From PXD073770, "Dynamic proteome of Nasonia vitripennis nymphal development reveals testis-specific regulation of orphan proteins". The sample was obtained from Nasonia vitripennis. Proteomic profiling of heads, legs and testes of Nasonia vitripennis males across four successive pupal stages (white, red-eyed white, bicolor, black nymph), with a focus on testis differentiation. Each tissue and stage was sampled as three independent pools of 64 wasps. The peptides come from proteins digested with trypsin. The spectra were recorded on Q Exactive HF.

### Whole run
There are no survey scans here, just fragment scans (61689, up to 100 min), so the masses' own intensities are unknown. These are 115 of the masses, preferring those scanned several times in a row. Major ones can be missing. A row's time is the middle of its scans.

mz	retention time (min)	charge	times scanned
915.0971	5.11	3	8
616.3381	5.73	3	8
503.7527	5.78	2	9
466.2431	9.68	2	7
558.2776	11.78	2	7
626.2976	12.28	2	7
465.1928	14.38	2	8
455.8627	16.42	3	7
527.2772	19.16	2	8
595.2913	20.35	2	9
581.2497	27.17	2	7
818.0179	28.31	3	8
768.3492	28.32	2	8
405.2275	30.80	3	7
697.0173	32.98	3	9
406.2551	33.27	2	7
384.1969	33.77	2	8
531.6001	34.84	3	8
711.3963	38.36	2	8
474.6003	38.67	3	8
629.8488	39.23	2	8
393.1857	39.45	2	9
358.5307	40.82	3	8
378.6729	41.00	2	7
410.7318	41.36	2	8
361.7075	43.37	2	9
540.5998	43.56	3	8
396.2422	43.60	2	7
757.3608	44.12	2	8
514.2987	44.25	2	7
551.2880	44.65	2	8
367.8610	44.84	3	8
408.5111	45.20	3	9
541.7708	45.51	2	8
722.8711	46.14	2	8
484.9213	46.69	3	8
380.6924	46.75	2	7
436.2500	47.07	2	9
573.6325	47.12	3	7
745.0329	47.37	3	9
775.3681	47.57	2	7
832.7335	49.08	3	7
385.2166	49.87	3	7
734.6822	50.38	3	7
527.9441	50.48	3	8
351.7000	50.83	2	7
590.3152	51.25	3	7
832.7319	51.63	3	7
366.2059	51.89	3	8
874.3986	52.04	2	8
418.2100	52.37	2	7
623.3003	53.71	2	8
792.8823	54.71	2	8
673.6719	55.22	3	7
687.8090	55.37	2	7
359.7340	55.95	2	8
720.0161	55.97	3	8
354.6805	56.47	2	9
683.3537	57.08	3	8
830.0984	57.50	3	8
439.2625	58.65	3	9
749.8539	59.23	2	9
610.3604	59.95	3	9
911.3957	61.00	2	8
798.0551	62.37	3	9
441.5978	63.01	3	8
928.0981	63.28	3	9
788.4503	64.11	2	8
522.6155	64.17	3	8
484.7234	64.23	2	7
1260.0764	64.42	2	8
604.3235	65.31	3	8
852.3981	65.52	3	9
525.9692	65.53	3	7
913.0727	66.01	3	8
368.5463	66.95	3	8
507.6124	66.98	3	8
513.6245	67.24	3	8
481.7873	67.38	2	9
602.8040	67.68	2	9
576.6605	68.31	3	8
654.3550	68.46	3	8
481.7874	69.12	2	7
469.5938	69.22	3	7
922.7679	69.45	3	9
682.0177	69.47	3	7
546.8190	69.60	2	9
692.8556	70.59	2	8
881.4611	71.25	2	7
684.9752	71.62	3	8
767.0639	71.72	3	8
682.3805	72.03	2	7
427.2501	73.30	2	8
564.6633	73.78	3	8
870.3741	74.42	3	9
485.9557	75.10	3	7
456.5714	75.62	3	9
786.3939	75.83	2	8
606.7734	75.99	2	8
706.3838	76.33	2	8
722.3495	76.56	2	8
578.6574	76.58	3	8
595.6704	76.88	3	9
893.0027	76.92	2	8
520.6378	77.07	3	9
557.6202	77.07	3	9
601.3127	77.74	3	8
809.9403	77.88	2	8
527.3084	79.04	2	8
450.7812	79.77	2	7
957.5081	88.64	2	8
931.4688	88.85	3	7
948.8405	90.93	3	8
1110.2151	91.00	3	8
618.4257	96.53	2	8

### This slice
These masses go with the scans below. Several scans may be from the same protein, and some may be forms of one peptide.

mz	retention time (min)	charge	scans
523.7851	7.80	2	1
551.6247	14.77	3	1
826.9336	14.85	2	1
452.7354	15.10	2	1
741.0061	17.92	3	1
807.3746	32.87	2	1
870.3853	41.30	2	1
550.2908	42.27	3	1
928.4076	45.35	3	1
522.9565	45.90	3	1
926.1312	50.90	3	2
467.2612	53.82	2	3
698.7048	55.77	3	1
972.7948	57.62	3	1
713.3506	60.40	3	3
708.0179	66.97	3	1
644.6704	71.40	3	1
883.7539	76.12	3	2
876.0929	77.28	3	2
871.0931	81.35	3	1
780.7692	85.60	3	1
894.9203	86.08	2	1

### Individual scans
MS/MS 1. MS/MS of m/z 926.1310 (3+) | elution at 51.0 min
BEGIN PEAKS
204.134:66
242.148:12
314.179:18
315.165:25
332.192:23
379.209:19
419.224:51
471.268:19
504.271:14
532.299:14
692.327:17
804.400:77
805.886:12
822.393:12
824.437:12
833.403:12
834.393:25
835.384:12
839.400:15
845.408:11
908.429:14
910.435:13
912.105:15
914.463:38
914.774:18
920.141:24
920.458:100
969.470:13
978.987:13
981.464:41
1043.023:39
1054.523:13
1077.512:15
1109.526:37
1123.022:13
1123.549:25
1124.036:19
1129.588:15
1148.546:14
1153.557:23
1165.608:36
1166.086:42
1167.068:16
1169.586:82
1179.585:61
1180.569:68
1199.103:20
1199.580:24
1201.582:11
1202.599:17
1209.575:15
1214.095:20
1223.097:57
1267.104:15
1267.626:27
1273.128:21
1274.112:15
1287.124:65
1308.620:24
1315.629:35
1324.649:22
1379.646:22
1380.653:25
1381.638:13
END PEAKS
Proposed peptides:
1) GSGIRPTGTVQDFNQLRQEC[Carbamidomethyl]LSQGK [90%]
Annotation:
m/z 204.134: y2
m/z 332.192: y3
m/z 419.224: y4
m/z 692.327: y6
m/z 804.400: y13^2
m/z 1054.523: y18^2
m/z 1153.557: y20^2
m/z 315.165: b4
m/z 471.268: b5
m/z 1169.586: b12
m/z 914.463: b17^2
m/z 1043.023: b19^2
m/z 1179.585: b21^2
m/z 1223.097: b22^2
m/z 1287.124: b23^2
m/z 1315.629: b24^2
m/z 314.179: y3-18
m/z 1201.582: y10-17
m/z 1214.095: b22-18^2
m/z 920.458: precursor-17^3
m/z 242.148: int. QL

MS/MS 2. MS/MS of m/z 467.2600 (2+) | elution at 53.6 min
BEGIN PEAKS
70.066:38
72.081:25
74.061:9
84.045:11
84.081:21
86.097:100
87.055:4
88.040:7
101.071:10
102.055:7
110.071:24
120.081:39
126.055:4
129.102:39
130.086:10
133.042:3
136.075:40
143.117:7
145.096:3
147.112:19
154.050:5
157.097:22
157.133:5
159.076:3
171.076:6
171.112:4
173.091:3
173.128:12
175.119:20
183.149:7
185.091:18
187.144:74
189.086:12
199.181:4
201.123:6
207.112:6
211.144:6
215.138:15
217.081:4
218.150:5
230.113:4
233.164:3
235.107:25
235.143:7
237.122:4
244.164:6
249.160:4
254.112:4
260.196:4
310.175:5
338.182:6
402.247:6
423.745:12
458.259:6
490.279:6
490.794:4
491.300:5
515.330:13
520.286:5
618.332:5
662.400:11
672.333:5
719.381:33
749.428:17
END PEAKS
Proposed peptides:
1) SPSFINLR [99%]
Annotation:
m/z 175.119: y1
m/z 402.247: y3
m/z 515.330: y4
m/z 662.400: y5
m/z 749.428: y6
m/z 423.745: y7^2
m/z 185.091: b2
m/z 254.112: b3-18
m/z 157.097: a2
m/z 458.259: precursor-18^2
m/z 70.066: immonium P
m/z 86.097: immonium L/I
m/z 87.055: immonium N
m/z 120.081: immonium F

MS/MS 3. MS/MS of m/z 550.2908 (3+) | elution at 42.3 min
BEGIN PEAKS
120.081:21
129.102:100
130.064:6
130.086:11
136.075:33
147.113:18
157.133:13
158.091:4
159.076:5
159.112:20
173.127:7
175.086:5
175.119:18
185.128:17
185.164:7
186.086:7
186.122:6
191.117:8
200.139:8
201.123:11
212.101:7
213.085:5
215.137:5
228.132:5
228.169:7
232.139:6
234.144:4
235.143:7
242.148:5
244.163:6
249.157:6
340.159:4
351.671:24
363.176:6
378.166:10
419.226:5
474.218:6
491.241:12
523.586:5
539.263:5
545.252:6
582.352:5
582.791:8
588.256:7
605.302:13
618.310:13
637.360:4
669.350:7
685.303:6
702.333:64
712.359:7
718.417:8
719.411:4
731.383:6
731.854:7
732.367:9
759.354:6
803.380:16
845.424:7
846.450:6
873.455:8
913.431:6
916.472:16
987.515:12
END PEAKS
Proposed peptides:
1) VKYVDIQTPNQMGR [90%]
Annotation:
m/z 175.119: y1
m/z 232.139: y2
m/z 363.176: y3
m/z 491.241: y4
m/z 702.333: y6
m/z 351.671: y6^2
m/z 803.380: y7
m/z 228.169: b2
m/z 718.417: b6
m/z 158.091: y1-17
m/z 588.256: y5-17
m/z 685.303: y6-17
m/z 913.431: y8-18
m/z 340.159: int. PNQ
m/z 378.166: int. YVD
m/z 136.075: immonium Y

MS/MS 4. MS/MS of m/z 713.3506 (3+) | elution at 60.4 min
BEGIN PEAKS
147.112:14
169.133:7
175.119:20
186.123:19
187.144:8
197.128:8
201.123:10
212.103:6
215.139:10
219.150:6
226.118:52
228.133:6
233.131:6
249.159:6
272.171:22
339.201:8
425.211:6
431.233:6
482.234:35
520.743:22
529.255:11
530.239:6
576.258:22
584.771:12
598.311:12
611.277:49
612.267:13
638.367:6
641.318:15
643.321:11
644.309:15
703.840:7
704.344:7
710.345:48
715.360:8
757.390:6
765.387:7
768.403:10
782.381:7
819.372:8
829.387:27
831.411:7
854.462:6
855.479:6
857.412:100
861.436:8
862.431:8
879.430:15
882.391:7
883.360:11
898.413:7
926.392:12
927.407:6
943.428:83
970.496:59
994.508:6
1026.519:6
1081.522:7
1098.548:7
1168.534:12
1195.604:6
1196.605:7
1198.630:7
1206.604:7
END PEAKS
Proposed peptides:
1) RPM[Oxidation]EIADNPQLFVEGYSR [99%]
Annotation:
m/z 175.119: y1
m/z 425.211: y3
m/z 482.234: y4
m/z 611.277: y5
m/z 710.345: y6
m/z 857.412: y7
m/z 970.496: y8
m/z 1098.548: y9
m/z 1195.604: y10
m/z 598.311: y10^2
m/z 530.239: b4
m/z 643.321: b5
m/z 829.387: b7
m/z 943.428: b8
m/z 520.743: b9^2
m/z 1168.534: b10
m/z 584.771: b10^2
m/z 641.318: b11^2
m/z 1081.522: y9-17
m/z 703.840: y12-18^2
m/z 765.387: b7-64
m/z 879.430: b8-64
m/z 926.392: b8-17
m/z 576.258: b10-17^2
m/z 212.103: int. NP
m/z 226.118: int. PQ
m/z 339.201: int. PQL
m/z 704.344: y12-18^2 13C
m/z 1196.605: y10 13C

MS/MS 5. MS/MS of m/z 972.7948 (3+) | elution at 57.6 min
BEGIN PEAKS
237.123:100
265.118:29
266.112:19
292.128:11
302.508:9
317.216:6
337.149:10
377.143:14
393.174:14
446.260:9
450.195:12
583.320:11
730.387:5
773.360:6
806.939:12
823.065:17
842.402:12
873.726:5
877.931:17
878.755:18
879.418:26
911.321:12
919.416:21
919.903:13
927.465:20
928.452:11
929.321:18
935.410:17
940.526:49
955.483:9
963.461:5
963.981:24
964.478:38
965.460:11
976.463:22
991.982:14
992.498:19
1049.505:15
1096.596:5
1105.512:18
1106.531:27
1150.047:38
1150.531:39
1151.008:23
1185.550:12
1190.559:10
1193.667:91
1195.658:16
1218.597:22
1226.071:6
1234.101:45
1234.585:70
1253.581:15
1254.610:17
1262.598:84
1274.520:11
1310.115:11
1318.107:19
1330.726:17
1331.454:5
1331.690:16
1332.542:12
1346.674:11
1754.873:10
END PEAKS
Proposed peptides:
1) TYQGPASNDEVC[Carbamidomethyl]TYHPGVPIFHEGLK [99%]
Annotation:
m/z 317.216: y3
m/z 446.260: y4
m/z 583.320: y5
m/z 730.387: y6
m/z 940.526: y8
m/z 1096.596: y10
m/z 1193.667: y11
m/z 1330.726: y12
m/z 1754.873: y15
m/z 877.931: y15^2
m/z 927.465: y16^2
m/z 991.982: y17^2
m/z 1049.505: y18^2
m/z 1106.531: y19^2
m/z 1150.047: y20^2
m/z 1185.550: y21^2
m/z 1234.101: y22^2
m/z 1262.598: y23^2
m/z 265.118: b2
m/z 393.174: b3
m/z 450.195: b4
m/z 1253.581: y23-18^2
m/z 1318.107: y24-17^2
m/z 237.123: a2
m/z 292.128: int. YQ

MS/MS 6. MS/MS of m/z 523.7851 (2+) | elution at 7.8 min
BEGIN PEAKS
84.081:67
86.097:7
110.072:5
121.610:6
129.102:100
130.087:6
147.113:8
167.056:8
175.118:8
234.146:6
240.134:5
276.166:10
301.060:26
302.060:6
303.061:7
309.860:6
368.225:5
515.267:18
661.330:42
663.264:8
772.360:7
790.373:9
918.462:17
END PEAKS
Proposed peptides:
1) KKEPGSWSK [99%]
Annotation:
m/z 147.113: y1
m/z 234.146: y2
m/z 661.330: y6
m/z 790.373: y7
m/z 918.462: y8
m/z 129.102: y1-18
m/z 130.087: y1-17
m/z 772.360: y7-18
m/z 368.225: b3-18
m/z 515.267: precursor-17^2
m/z 84.081: immonium K-17

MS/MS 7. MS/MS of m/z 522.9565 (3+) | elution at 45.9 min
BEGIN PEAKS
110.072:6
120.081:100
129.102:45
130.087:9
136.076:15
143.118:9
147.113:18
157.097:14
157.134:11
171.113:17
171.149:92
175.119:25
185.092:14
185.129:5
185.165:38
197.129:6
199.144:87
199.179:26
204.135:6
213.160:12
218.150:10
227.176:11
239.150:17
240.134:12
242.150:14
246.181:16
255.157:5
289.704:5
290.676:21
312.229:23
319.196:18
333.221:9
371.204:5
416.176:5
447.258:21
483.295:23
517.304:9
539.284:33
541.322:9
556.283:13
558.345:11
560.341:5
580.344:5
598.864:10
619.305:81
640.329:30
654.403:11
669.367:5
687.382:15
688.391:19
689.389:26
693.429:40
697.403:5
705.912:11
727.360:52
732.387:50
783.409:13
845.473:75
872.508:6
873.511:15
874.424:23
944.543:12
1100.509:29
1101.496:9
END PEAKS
Proposed peptides: no reliable match
Some peaks fit a peptide that may have been co-isolated: RVDGAGINIINLRR (3+, m/z 522.98): y1 175.119, b3 371.204, b6 556.283, y4 558.345, b7 669.367, b8 783.409

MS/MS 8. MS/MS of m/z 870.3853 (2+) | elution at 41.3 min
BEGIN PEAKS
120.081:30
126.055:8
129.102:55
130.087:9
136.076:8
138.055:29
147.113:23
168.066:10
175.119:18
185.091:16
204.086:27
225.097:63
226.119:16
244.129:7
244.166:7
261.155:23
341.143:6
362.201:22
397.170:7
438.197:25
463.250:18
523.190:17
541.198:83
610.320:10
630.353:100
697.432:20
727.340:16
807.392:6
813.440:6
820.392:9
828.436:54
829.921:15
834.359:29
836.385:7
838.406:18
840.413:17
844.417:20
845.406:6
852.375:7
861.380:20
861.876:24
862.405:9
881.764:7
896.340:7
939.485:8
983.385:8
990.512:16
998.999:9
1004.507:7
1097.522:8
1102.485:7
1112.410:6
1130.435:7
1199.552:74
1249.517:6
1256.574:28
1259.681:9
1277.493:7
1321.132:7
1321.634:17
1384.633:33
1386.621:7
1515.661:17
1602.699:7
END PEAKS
Proposed peptides:
1) HSSNDPEESFFTTNK [90%]
Annotation:
m/z 147.113: y1
m/z 261.155: y2
m/z 362.201: y3
m/z 463.250: y4
m/z 610.320: y5
m/z 844.417: y7
m/z 1102.485: y9
m/z 1199.552: y10
m/z 1515.661: y13
m/z 1602.699: y14
m/z 225.097: b2
m/z 541.198: b5
m/z 896.340: b8
m/z 983.385: b9
m/z 1130.435: b10
m/z 1277.493: b11
m/z 129.102: y1-18
m/z 130.087: y1-17
m/z 244.129: y2-17
m/z 523.190: b5-18
m/z 1112.410: b10-18
m/z 1249.517: a11
m/z 861.380: precursor-18^2
m/z 861.876: precursor-17^2
m/z 120.081: immonium F

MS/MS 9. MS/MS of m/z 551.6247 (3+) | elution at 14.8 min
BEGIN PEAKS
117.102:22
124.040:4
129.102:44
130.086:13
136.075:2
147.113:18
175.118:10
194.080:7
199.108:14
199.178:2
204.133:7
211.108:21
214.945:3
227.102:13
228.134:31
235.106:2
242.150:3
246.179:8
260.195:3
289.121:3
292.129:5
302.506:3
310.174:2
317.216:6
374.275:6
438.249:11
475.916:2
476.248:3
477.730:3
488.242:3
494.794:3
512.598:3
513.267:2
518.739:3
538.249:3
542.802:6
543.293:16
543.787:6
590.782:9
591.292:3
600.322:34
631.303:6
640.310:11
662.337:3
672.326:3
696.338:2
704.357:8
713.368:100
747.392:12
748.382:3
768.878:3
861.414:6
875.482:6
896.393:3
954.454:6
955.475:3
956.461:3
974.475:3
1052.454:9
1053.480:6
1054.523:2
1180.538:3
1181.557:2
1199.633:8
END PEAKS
Proposed peptides:
1) VQPEPVDRNEDKVK [90%]
Annotation:
m/z 147.113: y1
m/z 246.179: y2
m/z 374.275: y3
m/z 1199.633: y10
m/z 600.322: y10^2
m/z 713.368: y12^2
m/z 475.916: y12^3
m/z 228.134: b2
m/z 129.102: y1-18
m/z 130.086: y1-17
m/z 768.878: y13-17^2
m/z 211.108: b2-17
m/z 199.108: int. PE-28
m/z 227.102: int. PE
m/z 538.249: int. PEPVD
m/z 476.248: y12^3 13C

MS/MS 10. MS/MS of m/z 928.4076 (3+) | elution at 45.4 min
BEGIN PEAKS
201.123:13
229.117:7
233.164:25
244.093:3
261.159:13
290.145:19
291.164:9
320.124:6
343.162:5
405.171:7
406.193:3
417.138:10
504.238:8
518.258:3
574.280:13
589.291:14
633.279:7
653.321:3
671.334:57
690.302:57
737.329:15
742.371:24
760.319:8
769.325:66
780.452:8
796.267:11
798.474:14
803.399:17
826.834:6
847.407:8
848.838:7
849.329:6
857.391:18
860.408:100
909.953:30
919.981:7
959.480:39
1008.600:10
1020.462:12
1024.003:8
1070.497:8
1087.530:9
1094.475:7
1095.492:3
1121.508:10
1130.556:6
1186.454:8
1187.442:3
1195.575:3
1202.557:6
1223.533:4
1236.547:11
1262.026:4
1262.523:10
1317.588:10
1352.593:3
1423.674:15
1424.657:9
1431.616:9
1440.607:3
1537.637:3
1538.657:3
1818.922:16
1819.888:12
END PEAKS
Proposed peptides:
1) IFSENKNNM[Oxidation]EENDDQVGIGEVDDR [99%]
Annotation:
m/z 290.145: y2
m/z 405.171: y3
m/z 504.238: y4
m/z 633.279: y5
m/z 690.302: y6
m/z 860.408: y8
m/z 959.480: y9
m/z 1087.530: y10
m/z 1202.557: y11
m/z 1317.588: y12
m/z 1431.616: y13
m/z 1262.026: y22^2
m/z 261.159: b2
m/z 1223.533: b10
m/z 848.838: b14^2
m/z 1070.497: y10-17
m/z 233.164: a2
m/z 201.123: int. EV-28
m/z 229.117: int. EV
m/z 244.093: int. EN
m/z 343.162: int. DQV
m/z 1262.523: y22^2 13C
Probable co-eluting peptide: GFDPGM[Oxidation]DTYDAPPADGSK (2+, m/z 928.89): y3 291.164, b3 320.124, y4 406.193, y6 574.280, y7 671.334, y8 742.371, y9 857.391, y10 1020.462, y11 1121.508, y15 1537.637

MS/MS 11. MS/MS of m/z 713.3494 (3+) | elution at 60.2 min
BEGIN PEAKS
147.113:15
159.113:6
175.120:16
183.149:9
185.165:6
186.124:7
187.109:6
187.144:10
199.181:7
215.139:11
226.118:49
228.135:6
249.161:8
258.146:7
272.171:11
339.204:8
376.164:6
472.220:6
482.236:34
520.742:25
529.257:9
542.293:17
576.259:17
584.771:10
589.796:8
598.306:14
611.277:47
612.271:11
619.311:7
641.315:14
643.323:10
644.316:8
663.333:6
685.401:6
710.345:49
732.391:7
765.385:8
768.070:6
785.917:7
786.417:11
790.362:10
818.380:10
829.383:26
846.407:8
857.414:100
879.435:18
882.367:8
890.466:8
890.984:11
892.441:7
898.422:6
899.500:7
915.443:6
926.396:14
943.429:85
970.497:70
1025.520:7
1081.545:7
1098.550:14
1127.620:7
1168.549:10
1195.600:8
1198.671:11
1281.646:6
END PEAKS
Same precursor as scan 4 and at about the same time. The peaks in common include that scan's y4, y5, y6, y7, y8, y9, y10 and y10^2.
Proposed peptides:
1) RPM[Oxidation]EIADNPQLFVEGYSR [99%]
Annotation:
m/z 175.120: y1
m/z 482.236: y4
m/z 611.277: y5
m/z 710.345: y6
m/z 857.414: y7
m/z 970.497: y8
m/z 1098.550: y9
m/z 1195.600: y10
m/z 598.306: y10^2
m/z 643.323: b5
m/z 829.383: b7
m/z 943.429: b8
m/z 472.220: b8^2
m/z 520.742: b9^2
m/z 1168.549: b10
m/z 584.771: b10^2
m/z 641.315: b11^2
m/z 1081.545: y9-17
m/z 589.796: y10-17^2
m/z 765.385: b7-64
m/z 879.435: b8-64
m/z 926.396: b8-17
m/z 576.259: b10-17^2
m/z 226.118: int. PQ
m/z 339.204: int. PQL

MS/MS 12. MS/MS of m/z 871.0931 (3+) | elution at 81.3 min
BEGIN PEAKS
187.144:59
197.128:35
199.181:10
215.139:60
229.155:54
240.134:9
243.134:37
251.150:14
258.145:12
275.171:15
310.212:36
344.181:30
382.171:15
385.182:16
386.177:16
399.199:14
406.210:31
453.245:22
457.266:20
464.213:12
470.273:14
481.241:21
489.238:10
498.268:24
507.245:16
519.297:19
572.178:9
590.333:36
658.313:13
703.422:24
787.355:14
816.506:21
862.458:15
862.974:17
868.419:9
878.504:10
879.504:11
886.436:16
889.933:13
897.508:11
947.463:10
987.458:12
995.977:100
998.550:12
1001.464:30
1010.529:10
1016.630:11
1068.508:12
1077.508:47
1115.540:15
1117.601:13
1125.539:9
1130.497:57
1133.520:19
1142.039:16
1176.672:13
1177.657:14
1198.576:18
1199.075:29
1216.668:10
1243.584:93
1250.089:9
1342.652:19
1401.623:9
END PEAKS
Proposed peptides:
1) ITLEYPDEDDDKC[Carbamidomethyl]TVIIALMQK at M+1 [99%]
Annotation:
m/z 275.171: y2
m/z 406.210: y3
m/z 519.297: y4
m/z 590.333: y5
m/z 703.422: y6
m/z 816.506: y7
m/z 1016.630: y9
m/z 889.933: y15^2
m/z 947.463: y16^2
m/z 995.977: y17^2
m/z 1077.508: y18^2
m/z 1142.039: y19^2
m/z 1198.576: y20^2
m/z 215.139: b2
m/z 457.266: b4
m/z 258.145: y2-17
m/z 987.458: y17-17^2
m/z 1068.508: y18-18^2
m/z 1133.520: y19-17^2
m/z 197.128: b2-18
m/z 310.212: b3-18
m/z 187.144: a2
m/z 243.134: int. LE
m/z 344.181: int. TLE
m/z 507.245: int. TLEY
m/z 1199.075: y20^2 13C

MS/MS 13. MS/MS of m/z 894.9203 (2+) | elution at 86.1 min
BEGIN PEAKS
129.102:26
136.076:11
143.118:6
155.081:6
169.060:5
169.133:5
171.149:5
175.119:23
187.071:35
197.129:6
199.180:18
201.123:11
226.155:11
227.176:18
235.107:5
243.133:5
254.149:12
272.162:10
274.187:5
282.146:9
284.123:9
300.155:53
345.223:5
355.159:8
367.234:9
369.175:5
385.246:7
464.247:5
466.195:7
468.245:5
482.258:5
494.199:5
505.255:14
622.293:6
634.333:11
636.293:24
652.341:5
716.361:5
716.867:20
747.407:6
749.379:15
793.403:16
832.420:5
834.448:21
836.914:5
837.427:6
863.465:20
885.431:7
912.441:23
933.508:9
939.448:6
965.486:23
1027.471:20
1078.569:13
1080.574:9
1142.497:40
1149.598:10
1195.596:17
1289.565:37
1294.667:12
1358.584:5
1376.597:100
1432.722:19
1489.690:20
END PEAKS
Proposed peptides:
1) EGLISFDDYIMC[Carbamidomethyl]AVR [99%]
Annotation:
m/z 175.119: y1
m/z 274.187: y2
m/z 345.223: y3
m/z 505.255: y4
m/z 636.293: y5
m/z 749.379: y6
m/z 912.441: y7
m/z 1027.471: y8
m/z 1142.497: y9
m/z 1289.565: y10
m/z 1376.597: y11
m/z 1489.690: y12
m/z 187.071: b2
m/z 300.155: b3
m/z 1358.584: y11-18
m/z 169.060: b2-18
m/z 282.146: b3-18
m/z 482.258: b5-18
m/z 272.162: a3
m/z 199.180: int. LI-28
m/z 201.123: int. IS
m/z 227.176: int. LI
m/z 235.107: int. SF
m/z 136.076: immonium Y

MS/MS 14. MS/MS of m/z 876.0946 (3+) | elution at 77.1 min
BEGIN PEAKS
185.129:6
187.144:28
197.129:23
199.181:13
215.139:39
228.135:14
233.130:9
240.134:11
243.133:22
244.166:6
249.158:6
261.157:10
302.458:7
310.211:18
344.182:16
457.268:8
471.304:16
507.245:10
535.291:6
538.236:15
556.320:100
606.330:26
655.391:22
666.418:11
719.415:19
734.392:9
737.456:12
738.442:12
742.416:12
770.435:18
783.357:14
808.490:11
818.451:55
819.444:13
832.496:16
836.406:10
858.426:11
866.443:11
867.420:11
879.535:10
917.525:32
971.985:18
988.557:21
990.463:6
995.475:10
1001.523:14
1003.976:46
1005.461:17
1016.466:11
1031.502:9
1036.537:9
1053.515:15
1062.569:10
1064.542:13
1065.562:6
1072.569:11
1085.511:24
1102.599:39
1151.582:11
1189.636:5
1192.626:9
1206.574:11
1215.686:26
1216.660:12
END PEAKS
Proposed peptides:
1) ITLEYPDEDDDKC[Carbamidomethyl]TVIIALM[Oxidation]QK [90%]
Annotation:
m/z 535.291: y4
m/z 606.330: y5
m/z 719.415: y6
m/z 832.496: y7
m/z 1192.626: y10
m/z 1003.976: y17^2
m/z 1085.511: y18^2
m/z 1206.574: y20^2
m/z 215.139: b2
m/z 457.268: b4
m/z 995.475: y17-17^2
m/z 1053.515: y18-64^2
m/z 197.129: b2-18
m/z 310.211: b3-18
m/z 187.144: a2
m/z 344.182: int. TLE
m/z 507.245: int. TLEY

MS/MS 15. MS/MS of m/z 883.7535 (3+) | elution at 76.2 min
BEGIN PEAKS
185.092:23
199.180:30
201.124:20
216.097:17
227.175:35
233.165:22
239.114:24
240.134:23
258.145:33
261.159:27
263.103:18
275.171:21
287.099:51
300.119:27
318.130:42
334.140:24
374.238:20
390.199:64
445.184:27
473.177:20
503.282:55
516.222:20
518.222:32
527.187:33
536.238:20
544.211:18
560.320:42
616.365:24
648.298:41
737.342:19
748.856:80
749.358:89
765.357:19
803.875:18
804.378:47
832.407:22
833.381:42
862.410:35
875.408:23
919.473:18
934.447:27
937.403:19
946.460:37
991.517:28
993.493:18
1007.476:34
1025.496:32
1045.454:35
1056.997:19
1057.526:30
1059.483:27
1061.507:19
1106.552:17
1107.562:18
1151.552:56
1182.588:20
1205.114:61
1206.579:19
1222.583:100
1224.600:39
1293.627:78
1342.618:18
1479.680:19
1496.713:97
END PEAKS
Proposed peptides:
1) TTDFAVFLEQ[Deamidated]PGC[Carbamidomethyl]SQGNHVWVQK [45%]
2) TTDFAVFLEQPGC[Carbamidomethyl]SQGNHVWVQK at M+1 [30%]
Annotation under the best match:
m/z 275.171: y2
m/z 374.238: y3
m/z 560.320: y4
m/z 1182.588: y10
m/z 1342.618: y11
m/z 1496.713: y13
m/z 748.856: y13^2
m/z 934.447: y16^2
m/z 1057.526: y18^2
m/z 318.130: b3
m/z 536.238: b5
m/z 1045.454: b19^2
m/z 258.145: y2-17
m/z 1479.680: y13-17
m/z 804.378: y14-18^2
m/z 185.092: b2-18
m/z 300.119: b3-18
m/z 518.222: b5-18
m/z 334.140: int. DFA
m/z 749.358: y13^2 13C

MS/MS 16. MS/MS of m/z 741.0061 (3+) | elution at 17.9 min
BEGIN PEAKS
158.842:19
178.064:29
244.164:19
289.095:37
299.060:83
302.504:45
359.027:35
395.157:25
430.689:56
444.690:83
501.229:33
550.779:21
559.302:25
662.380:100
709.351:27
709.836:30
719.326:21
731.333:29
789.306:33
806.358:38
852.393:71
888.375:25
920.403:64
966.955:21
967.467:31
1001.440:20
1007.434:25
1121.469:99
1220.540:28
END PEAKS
Proposed peptides:
1) C[Carbamidomethyl]QPHEHVLVNSNSNETAER [99%]
Annotation:
m/z 719.326: y6
m/z 806.358: y7
m/z 920.403: y8
m/z 1007.434: y9
m/z 1121.469: y10
m/z 1220.540: y11
m/z 966.955: y17^2
m/z 289.095: b2
m/z 789.306: b6
m/z 395.157: b6^2
m/z 888.375: b7
m/z 444.690: b7^2
m/z 501.229: b8^2

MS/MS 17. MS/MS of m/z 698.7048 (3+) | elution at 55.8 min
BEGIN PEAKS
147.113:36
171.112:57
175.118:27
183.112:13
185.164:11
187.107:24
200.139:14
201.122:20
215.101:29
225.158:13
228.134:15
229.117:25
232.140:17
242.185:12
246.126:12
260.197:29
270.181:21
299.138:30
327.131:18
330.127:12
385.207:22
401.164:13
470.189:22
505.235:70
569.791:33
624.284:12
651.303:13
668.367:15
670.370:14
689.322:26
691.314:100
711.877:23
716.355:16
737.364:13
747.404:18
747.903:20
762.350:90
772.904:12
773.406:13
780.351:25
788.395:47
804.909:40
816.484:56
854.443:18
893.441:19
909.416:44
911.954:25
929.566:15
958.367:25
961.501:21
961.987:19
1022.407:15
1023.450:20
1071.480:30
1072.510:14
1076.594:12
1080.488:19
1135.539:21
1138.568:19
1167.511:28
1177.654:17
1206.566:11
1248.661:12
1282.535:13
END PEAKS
Proposed peptides:
1) GIVDVDASSATM[Oxidation]LPTKTEIK at M+2 [99%]
Annotation:
m/z 147.113: y1
m/z 260.197: y2
m/z 816.484: y7
m/z 929.566: y8
m/z 1076.594: y9
m/z 1177.654: y10
m/z 668.367: y12^2
m/z 711.877: y13^2
m/z 747.404: y14^2
m/z 804.909: y15^2
m/z 854.443: y16^2
m/z 911.954: y17^2
m/z 171.112: b2
m/z 270.181: b3
m/z 385.207: b4
m/z 242.185: a3
m/z 330.127: int. DVD
m/z 401.164: int. DVDA
m/z 747.903: y14^2 13C

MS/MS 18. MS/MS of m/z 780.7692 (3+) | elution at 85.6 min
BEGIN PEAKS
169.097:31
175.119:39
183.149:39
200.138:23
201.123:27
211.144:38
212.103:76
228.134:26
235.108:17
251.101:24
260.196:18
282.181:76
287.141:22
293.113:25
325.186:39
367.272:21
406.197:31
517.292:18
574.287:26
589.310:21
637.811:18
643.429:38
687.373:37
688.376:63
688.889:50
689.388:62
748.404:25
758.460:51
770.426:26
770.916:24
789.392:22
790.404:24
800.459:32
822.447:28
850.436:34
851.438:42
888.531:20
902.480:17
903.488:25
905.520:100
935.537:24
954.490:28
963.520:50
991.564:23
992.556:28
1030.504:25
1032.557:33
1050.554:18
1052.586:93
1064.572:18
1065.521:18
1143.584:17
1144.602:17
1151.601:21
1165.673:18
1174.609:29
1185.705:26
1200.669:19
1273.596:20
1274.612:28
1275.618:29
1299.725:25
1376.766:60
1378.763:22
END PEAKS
Proposed peptides:
1) LAYTRSVATTSIIGYILGLGDR [60%]
Annotation:
m/z 175.119: y1
m/z 963.520: b9
m/z 1064.572: b10
m/z 1151.601: b11
m/z 689.388: b13^2

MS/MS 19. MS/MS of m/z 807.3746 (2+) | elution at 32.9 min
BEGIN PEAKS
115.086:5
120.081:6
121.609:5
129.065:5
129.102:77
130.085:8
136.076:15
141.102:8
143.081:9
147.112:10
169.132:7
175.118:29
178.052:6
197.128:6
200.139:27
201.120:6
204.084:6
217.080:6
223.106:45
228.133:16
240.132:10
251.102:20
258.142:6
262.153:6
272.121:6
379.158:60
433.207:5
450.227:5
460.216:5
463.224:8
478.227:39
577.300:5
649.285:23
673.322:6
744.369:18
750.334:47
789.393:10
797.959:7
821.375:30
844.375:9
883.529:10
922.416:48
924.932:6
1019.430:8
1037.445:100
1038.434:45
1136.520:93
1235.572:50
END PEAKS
Proposed peptides:
1) SYQVVDTATGENSSR [99%]
Annotation:
m/z 175.118: y1
m/z 262.153: y2
m/z 463.224: y4
m/z 649.285: y6
m/z 750.334: y7
m/z 821.375: y8
m/z 922.416: y9
m/z 1037.445: y10
m/z 1136.520: y11
m/z 1235.572: y12
m/z 251.102: b2
m/z 379.158: b3
m/z 478.227: b4
m/z 577.300: b5
m/z 1019.430: y10-18
m/z 673.322: y13-18^2
m/z 460.216: b4-18
m/z 223.106: a2
m/z 200.139: int. QV-28
m/z 217.080: int. DT
m/z 228.133: int. QV
m/z 136.076: immonium Y

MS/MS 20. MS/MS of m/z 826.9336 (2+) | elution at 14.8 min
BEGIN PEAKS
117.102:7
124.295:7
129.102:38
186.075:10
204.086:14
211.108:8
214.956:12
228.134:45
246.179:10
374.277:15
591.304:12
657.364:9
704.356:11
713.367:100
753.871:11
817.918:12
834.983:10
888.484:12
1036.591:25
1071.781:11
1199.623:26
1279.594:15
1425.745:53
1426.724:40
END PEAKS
The same neutral mass as scan 9, at another charge and at about the same time. Recurring here: that scan's b2, y2, y3, y10 and y12^2.
Proposed peptides:
1) VQPEPVDRNEDKVK [90%]
Annotation:
m/z 246.179: y2
m/z 374.277: y3
m/z 888.484: y7
m/z 1199.623: y10
m/z 1425.745: y12
m/z 713.367: y12^2
m/z 228.134: b2
m/z 1279.594: b11
m/z 704.356: b12^2
m/z 753.871: b13^2
m/z 129.102: y1-18
m/z 211.108: b2-17
m/z 817.918: precursor-18^2

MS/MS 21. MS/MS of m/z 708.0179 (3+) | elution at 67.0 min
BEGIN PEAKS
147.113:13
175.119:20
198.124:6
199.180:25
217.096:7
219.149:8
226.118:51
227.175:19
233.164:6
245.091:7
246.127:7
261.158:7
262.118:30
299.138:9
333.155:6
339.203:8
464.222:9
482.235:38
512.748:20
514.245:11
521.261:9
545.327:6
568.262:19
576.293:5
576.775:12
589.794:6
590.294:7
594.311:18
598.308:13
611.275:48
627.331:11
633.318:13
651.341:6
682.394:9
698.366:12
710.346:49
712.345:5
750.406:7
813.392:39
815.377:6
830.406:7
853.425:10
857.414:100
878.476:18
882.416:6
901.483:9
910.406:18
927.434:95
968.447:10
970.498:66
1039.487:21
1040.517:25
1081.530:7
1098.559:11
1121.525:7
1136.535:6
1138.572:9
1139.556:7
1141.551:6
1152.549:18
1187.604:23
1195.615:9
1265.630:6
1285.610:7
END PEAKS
Compared with scan 11, the neutral mass is about 15.99 Da lighter. The peaks in common include scan 11's y4, y5, y6, y7, y8, y9, y10 and y10^2. Moved by the same mass, divided by the ion's charge: scan 11's b5 to 627.331, b7 to 813.392, b8 to 927.434, b8^2 to 464.222, b9^2 to 512.748.
Proposed peptides:
1) RPMEIADNPQLFVEGYSR [99%]
Annotation:
m/z 175.119: y1
m/z 482.235: y4
m/z 611.275: y5
m/z 710.346: y6
m/z 857.414: y7
m/z 970.498: y8
m/z 1098.559: y9
m/z 1195.615: y10
m/z 598.308: y10^2
m/z 514.245: b4
m/z 627.331: b5
m/z 698.366: b6
m/z 813.392: b7
m/z 927.434: b8
m/z 464.222: b8^2
m/z 512.748: b9^2
m/z 1152.549: b10
m/z 576.775: b10^2
m/z 1265.630: b11
m/z 633.318: b11^2
m/z 1081.530: y9-17
m/z 589.794: y10-17^2
m/z 910.406: b8-17
m/z 568.262: b10-17^2
m/z 198.124: int. PQ-28
m/z 226.118: int. PQ
m/z 233.164: int. LF-28
m/z 261.158: int. LF
m/z 339.203: int. PQL
m/z 590.294: y10-17^2 13C

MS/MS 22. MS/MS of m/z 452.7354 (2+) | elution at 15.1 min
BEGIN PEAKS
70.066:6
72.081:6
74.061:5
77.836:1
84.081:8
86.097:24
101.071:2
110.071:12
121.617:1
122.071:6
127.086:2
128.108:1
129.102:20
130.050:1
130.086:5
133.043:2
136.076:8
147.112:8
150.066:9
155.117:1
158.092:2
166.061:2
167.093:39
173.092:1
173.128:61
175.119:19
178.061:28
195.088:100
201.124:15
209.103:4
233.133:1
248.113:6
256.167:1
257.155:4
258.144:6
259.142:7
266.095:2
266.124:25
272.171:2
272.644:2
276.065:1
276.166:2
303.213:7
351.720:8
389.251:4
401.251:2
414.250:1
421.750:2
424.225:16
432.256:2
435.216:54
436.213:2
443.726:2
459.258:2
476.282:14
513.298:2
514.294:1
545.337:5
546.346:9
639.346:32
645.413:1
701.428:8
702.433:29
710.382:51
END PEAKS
Proposed peptides:
1) GHAYSITR [99%]
Annotation:
m/z 175.119: y1
m/z 276.166: y2
m/z 389.251: y3
m/z 476.282: y4
m/z 639.346: y5
m/z 710.382: y6
m/z 424.225: y7^2
m/z 195.088: b2
m/z 266.124: b3
m/z 158.092: y1-17
m/z 259.142: y2-17
m/z 459.258: y4-17
m/z 248.113: b3-18
m/z 167.093: a2
m/z 443.726: precursor-18^2
m/z 209.103: int. HA
m/z 74.061: immonium T
m/z 86.097: immonium L/I
m/z 110.071: immonium H
m/z 136.076: immonium Y
Probable co-eluting peptide: TVGVIEKR (2+, m/z 451.28): b2 201.124, b3 258.144, y2 303.213, y3 432.256, y4 545.337, y6 701.428

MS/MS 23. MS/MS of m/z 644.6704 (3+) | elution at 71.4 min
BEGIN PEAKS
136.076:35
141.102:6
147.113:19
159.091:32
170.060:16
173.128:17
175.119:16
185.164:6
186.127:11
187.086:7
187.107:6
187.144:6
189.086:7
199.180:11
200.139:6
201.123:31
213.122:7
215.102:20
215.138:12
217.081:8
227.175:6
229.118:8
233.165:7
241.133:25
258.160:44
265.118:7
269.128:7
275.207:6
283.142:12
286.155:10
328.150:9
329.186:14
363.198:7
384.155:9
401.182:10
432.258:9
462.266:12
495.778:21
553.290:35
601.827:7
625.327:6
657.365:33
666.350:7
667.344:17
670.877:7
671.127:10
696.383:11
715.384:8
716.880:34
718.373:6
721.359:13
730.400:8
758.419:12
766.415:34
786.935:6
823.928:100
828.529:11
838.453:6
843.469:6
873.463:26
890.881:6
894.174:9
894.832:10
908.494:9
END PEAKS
Proposed peptides:
1) WVDVVIDDRLPTYQGR [99%]
Annotation:
m/z 175.119: y1
m/z 721.359: y6
m/z 495.778: y8^2
m/z 553.290: y9^2
m/z 667.344: y11^2
m/z 716.880: y12^2
m/z 766.415: y13^2
m/z 823.928: y14^2
m/z 873.463: y15^2
m/z 286.155: b2
m/z 401.182: b3
m/z 258.160: a2
m/z 187.107: int. VD-28
m/z 201.123: int. ID-28
m/z 215.102: int. VD
m/z 229.118: int. ID
m/z 265.118: int. TY
m/z 136.076: immonium Y
m/z 159.091: immonium W

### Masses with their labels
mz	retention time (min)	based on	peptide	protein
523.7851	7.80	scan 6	KKEPGSWSK	Cysteine and histidine-rich domain-containing protein (A0A7M6UVB2)
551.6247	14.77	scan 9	VQPEPVDRNEDKVK	Calpain-A (A0A7M7J1S0)
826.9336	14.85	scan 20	VQPEPVDRNEDKVK	Calpain-A (A0A7M7J1S0)
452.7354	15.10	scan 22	GHAYSITR	Calpain-A (A0A7M7J1S0)
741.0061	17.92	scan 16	C[Carbamidomethyl]QPHEHVLVNSNSNETAER	Mini-chromosome maintenance complex-binding protein (A0A7M7G216)
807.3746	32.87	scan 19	SYQVVDTATGENSSR	Mini-chromosome maintenance complex-binding protein (A0A7M7G216)
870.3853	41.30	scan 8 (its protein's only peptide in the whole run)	HSSNDPEESFFTTNK	Protein farnesyltransferase/geranylgeranyltransferase type-1 subunit alpha (A0A7M7HGB0) (rests on one peptide)
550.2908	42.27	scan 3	VKYVDIQTPNQMGR	Calpain-A (A0A7M7J1S0)
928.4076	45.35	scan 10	IFSENKNNM[Oxidation]EENDDQVGIGEVDDR	Calpain-A (A0A7M7J1S0)
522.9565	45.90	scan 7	unknown	-
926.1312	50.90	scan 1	GSGIRPTGTVQDFNQLRQEC[Carbamidomethyl]LSQGK	Calpain-A (A0A7M7J1S0)
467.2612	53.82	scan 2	SPSFINLR	Calpain-A (A0A7M7J1S0)
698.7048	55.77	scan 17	GIVDVDASSATM[Oxidation]LPTKTEIK at M+2	Cysteine and histidine-rich domain-containing protein (A0A7M6UVB2)
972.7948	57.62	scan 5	TYQGPASNDEVC[Carbamidomethyl]TYHPGVPIFHEGLK	Cysteine and histidine-rich domain-containing protein (A0A7M6UVB2)
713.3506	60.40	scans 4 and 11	RPM[Oxidation]EIADNPQLFVEGYSR	Calpain-A (A0A7M7J1S0)
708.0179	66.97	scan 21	RPMEIADNPQLFVEGYSR	Calpain-A (A0A7M7J1S0)
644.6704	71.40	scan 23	WVDVVIDDRLPTYQGR	Calpain-A (A0A7M7J1S0)
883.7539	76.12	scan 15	TTDFAVFLEQ[Deamidated]PGC[Carbamidomethyl]SQGNHVWVQK (only a guess)	Cysteine and histidine-rich domain-containing protein (A0A7M6UVB2), if the peptide is right
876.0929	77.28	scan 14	ITLEYPDEDDDKC[Carbamidomethyl]TVIIALM[Oxidation]QK	Calpain-A (A0A7M7J1S0)
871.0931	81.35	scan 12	ITLEYPDEDDDKC[Carbamidomethyl]TVIIALMQK at M+1	Calpain-A (A0A7M7J1S0)
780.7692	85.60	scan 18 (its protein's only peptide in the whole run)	LAYTRSVATTSIIGYILGLGDR (uncertain)	Serine/threonine-protein kinase ATM (A0A7M7H8J7), if the peptide is right (rests on one peptide)
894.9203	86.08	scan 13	EGLISFDDYIMC[Carbamidomethyl]AVR	Calpain-A (A0A7M7J1S0)

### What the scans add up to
- Scans 1, 2, 3, 4, 9, 10, 11, 12, 13, 14, 20, 21, 22 and 23: 10 peptides of Calpain-A (100119123, A0A7M7J1S0). These scans cover residues 77-101, 129-146, 201-216, 312-333, 450-471, 517-524, 556-579, 595-608 and 770-784 of its 817 residues.
- Scans 5, 6 and 17: 3 peptides of Cysteine and histidine-rich domain-containing protein (A0A7M6UVB2). These scans cover residues 158-183, 278-297 and 300-308 of its 340 residues. Scan 15 may belong here too.
- Scans 16 and 19: 2 peptides of Mini-chromosome maintenance complex-binding protein (A0A7M7G216). These scans cover residues 68-82 and 92-110 of its 583 residues.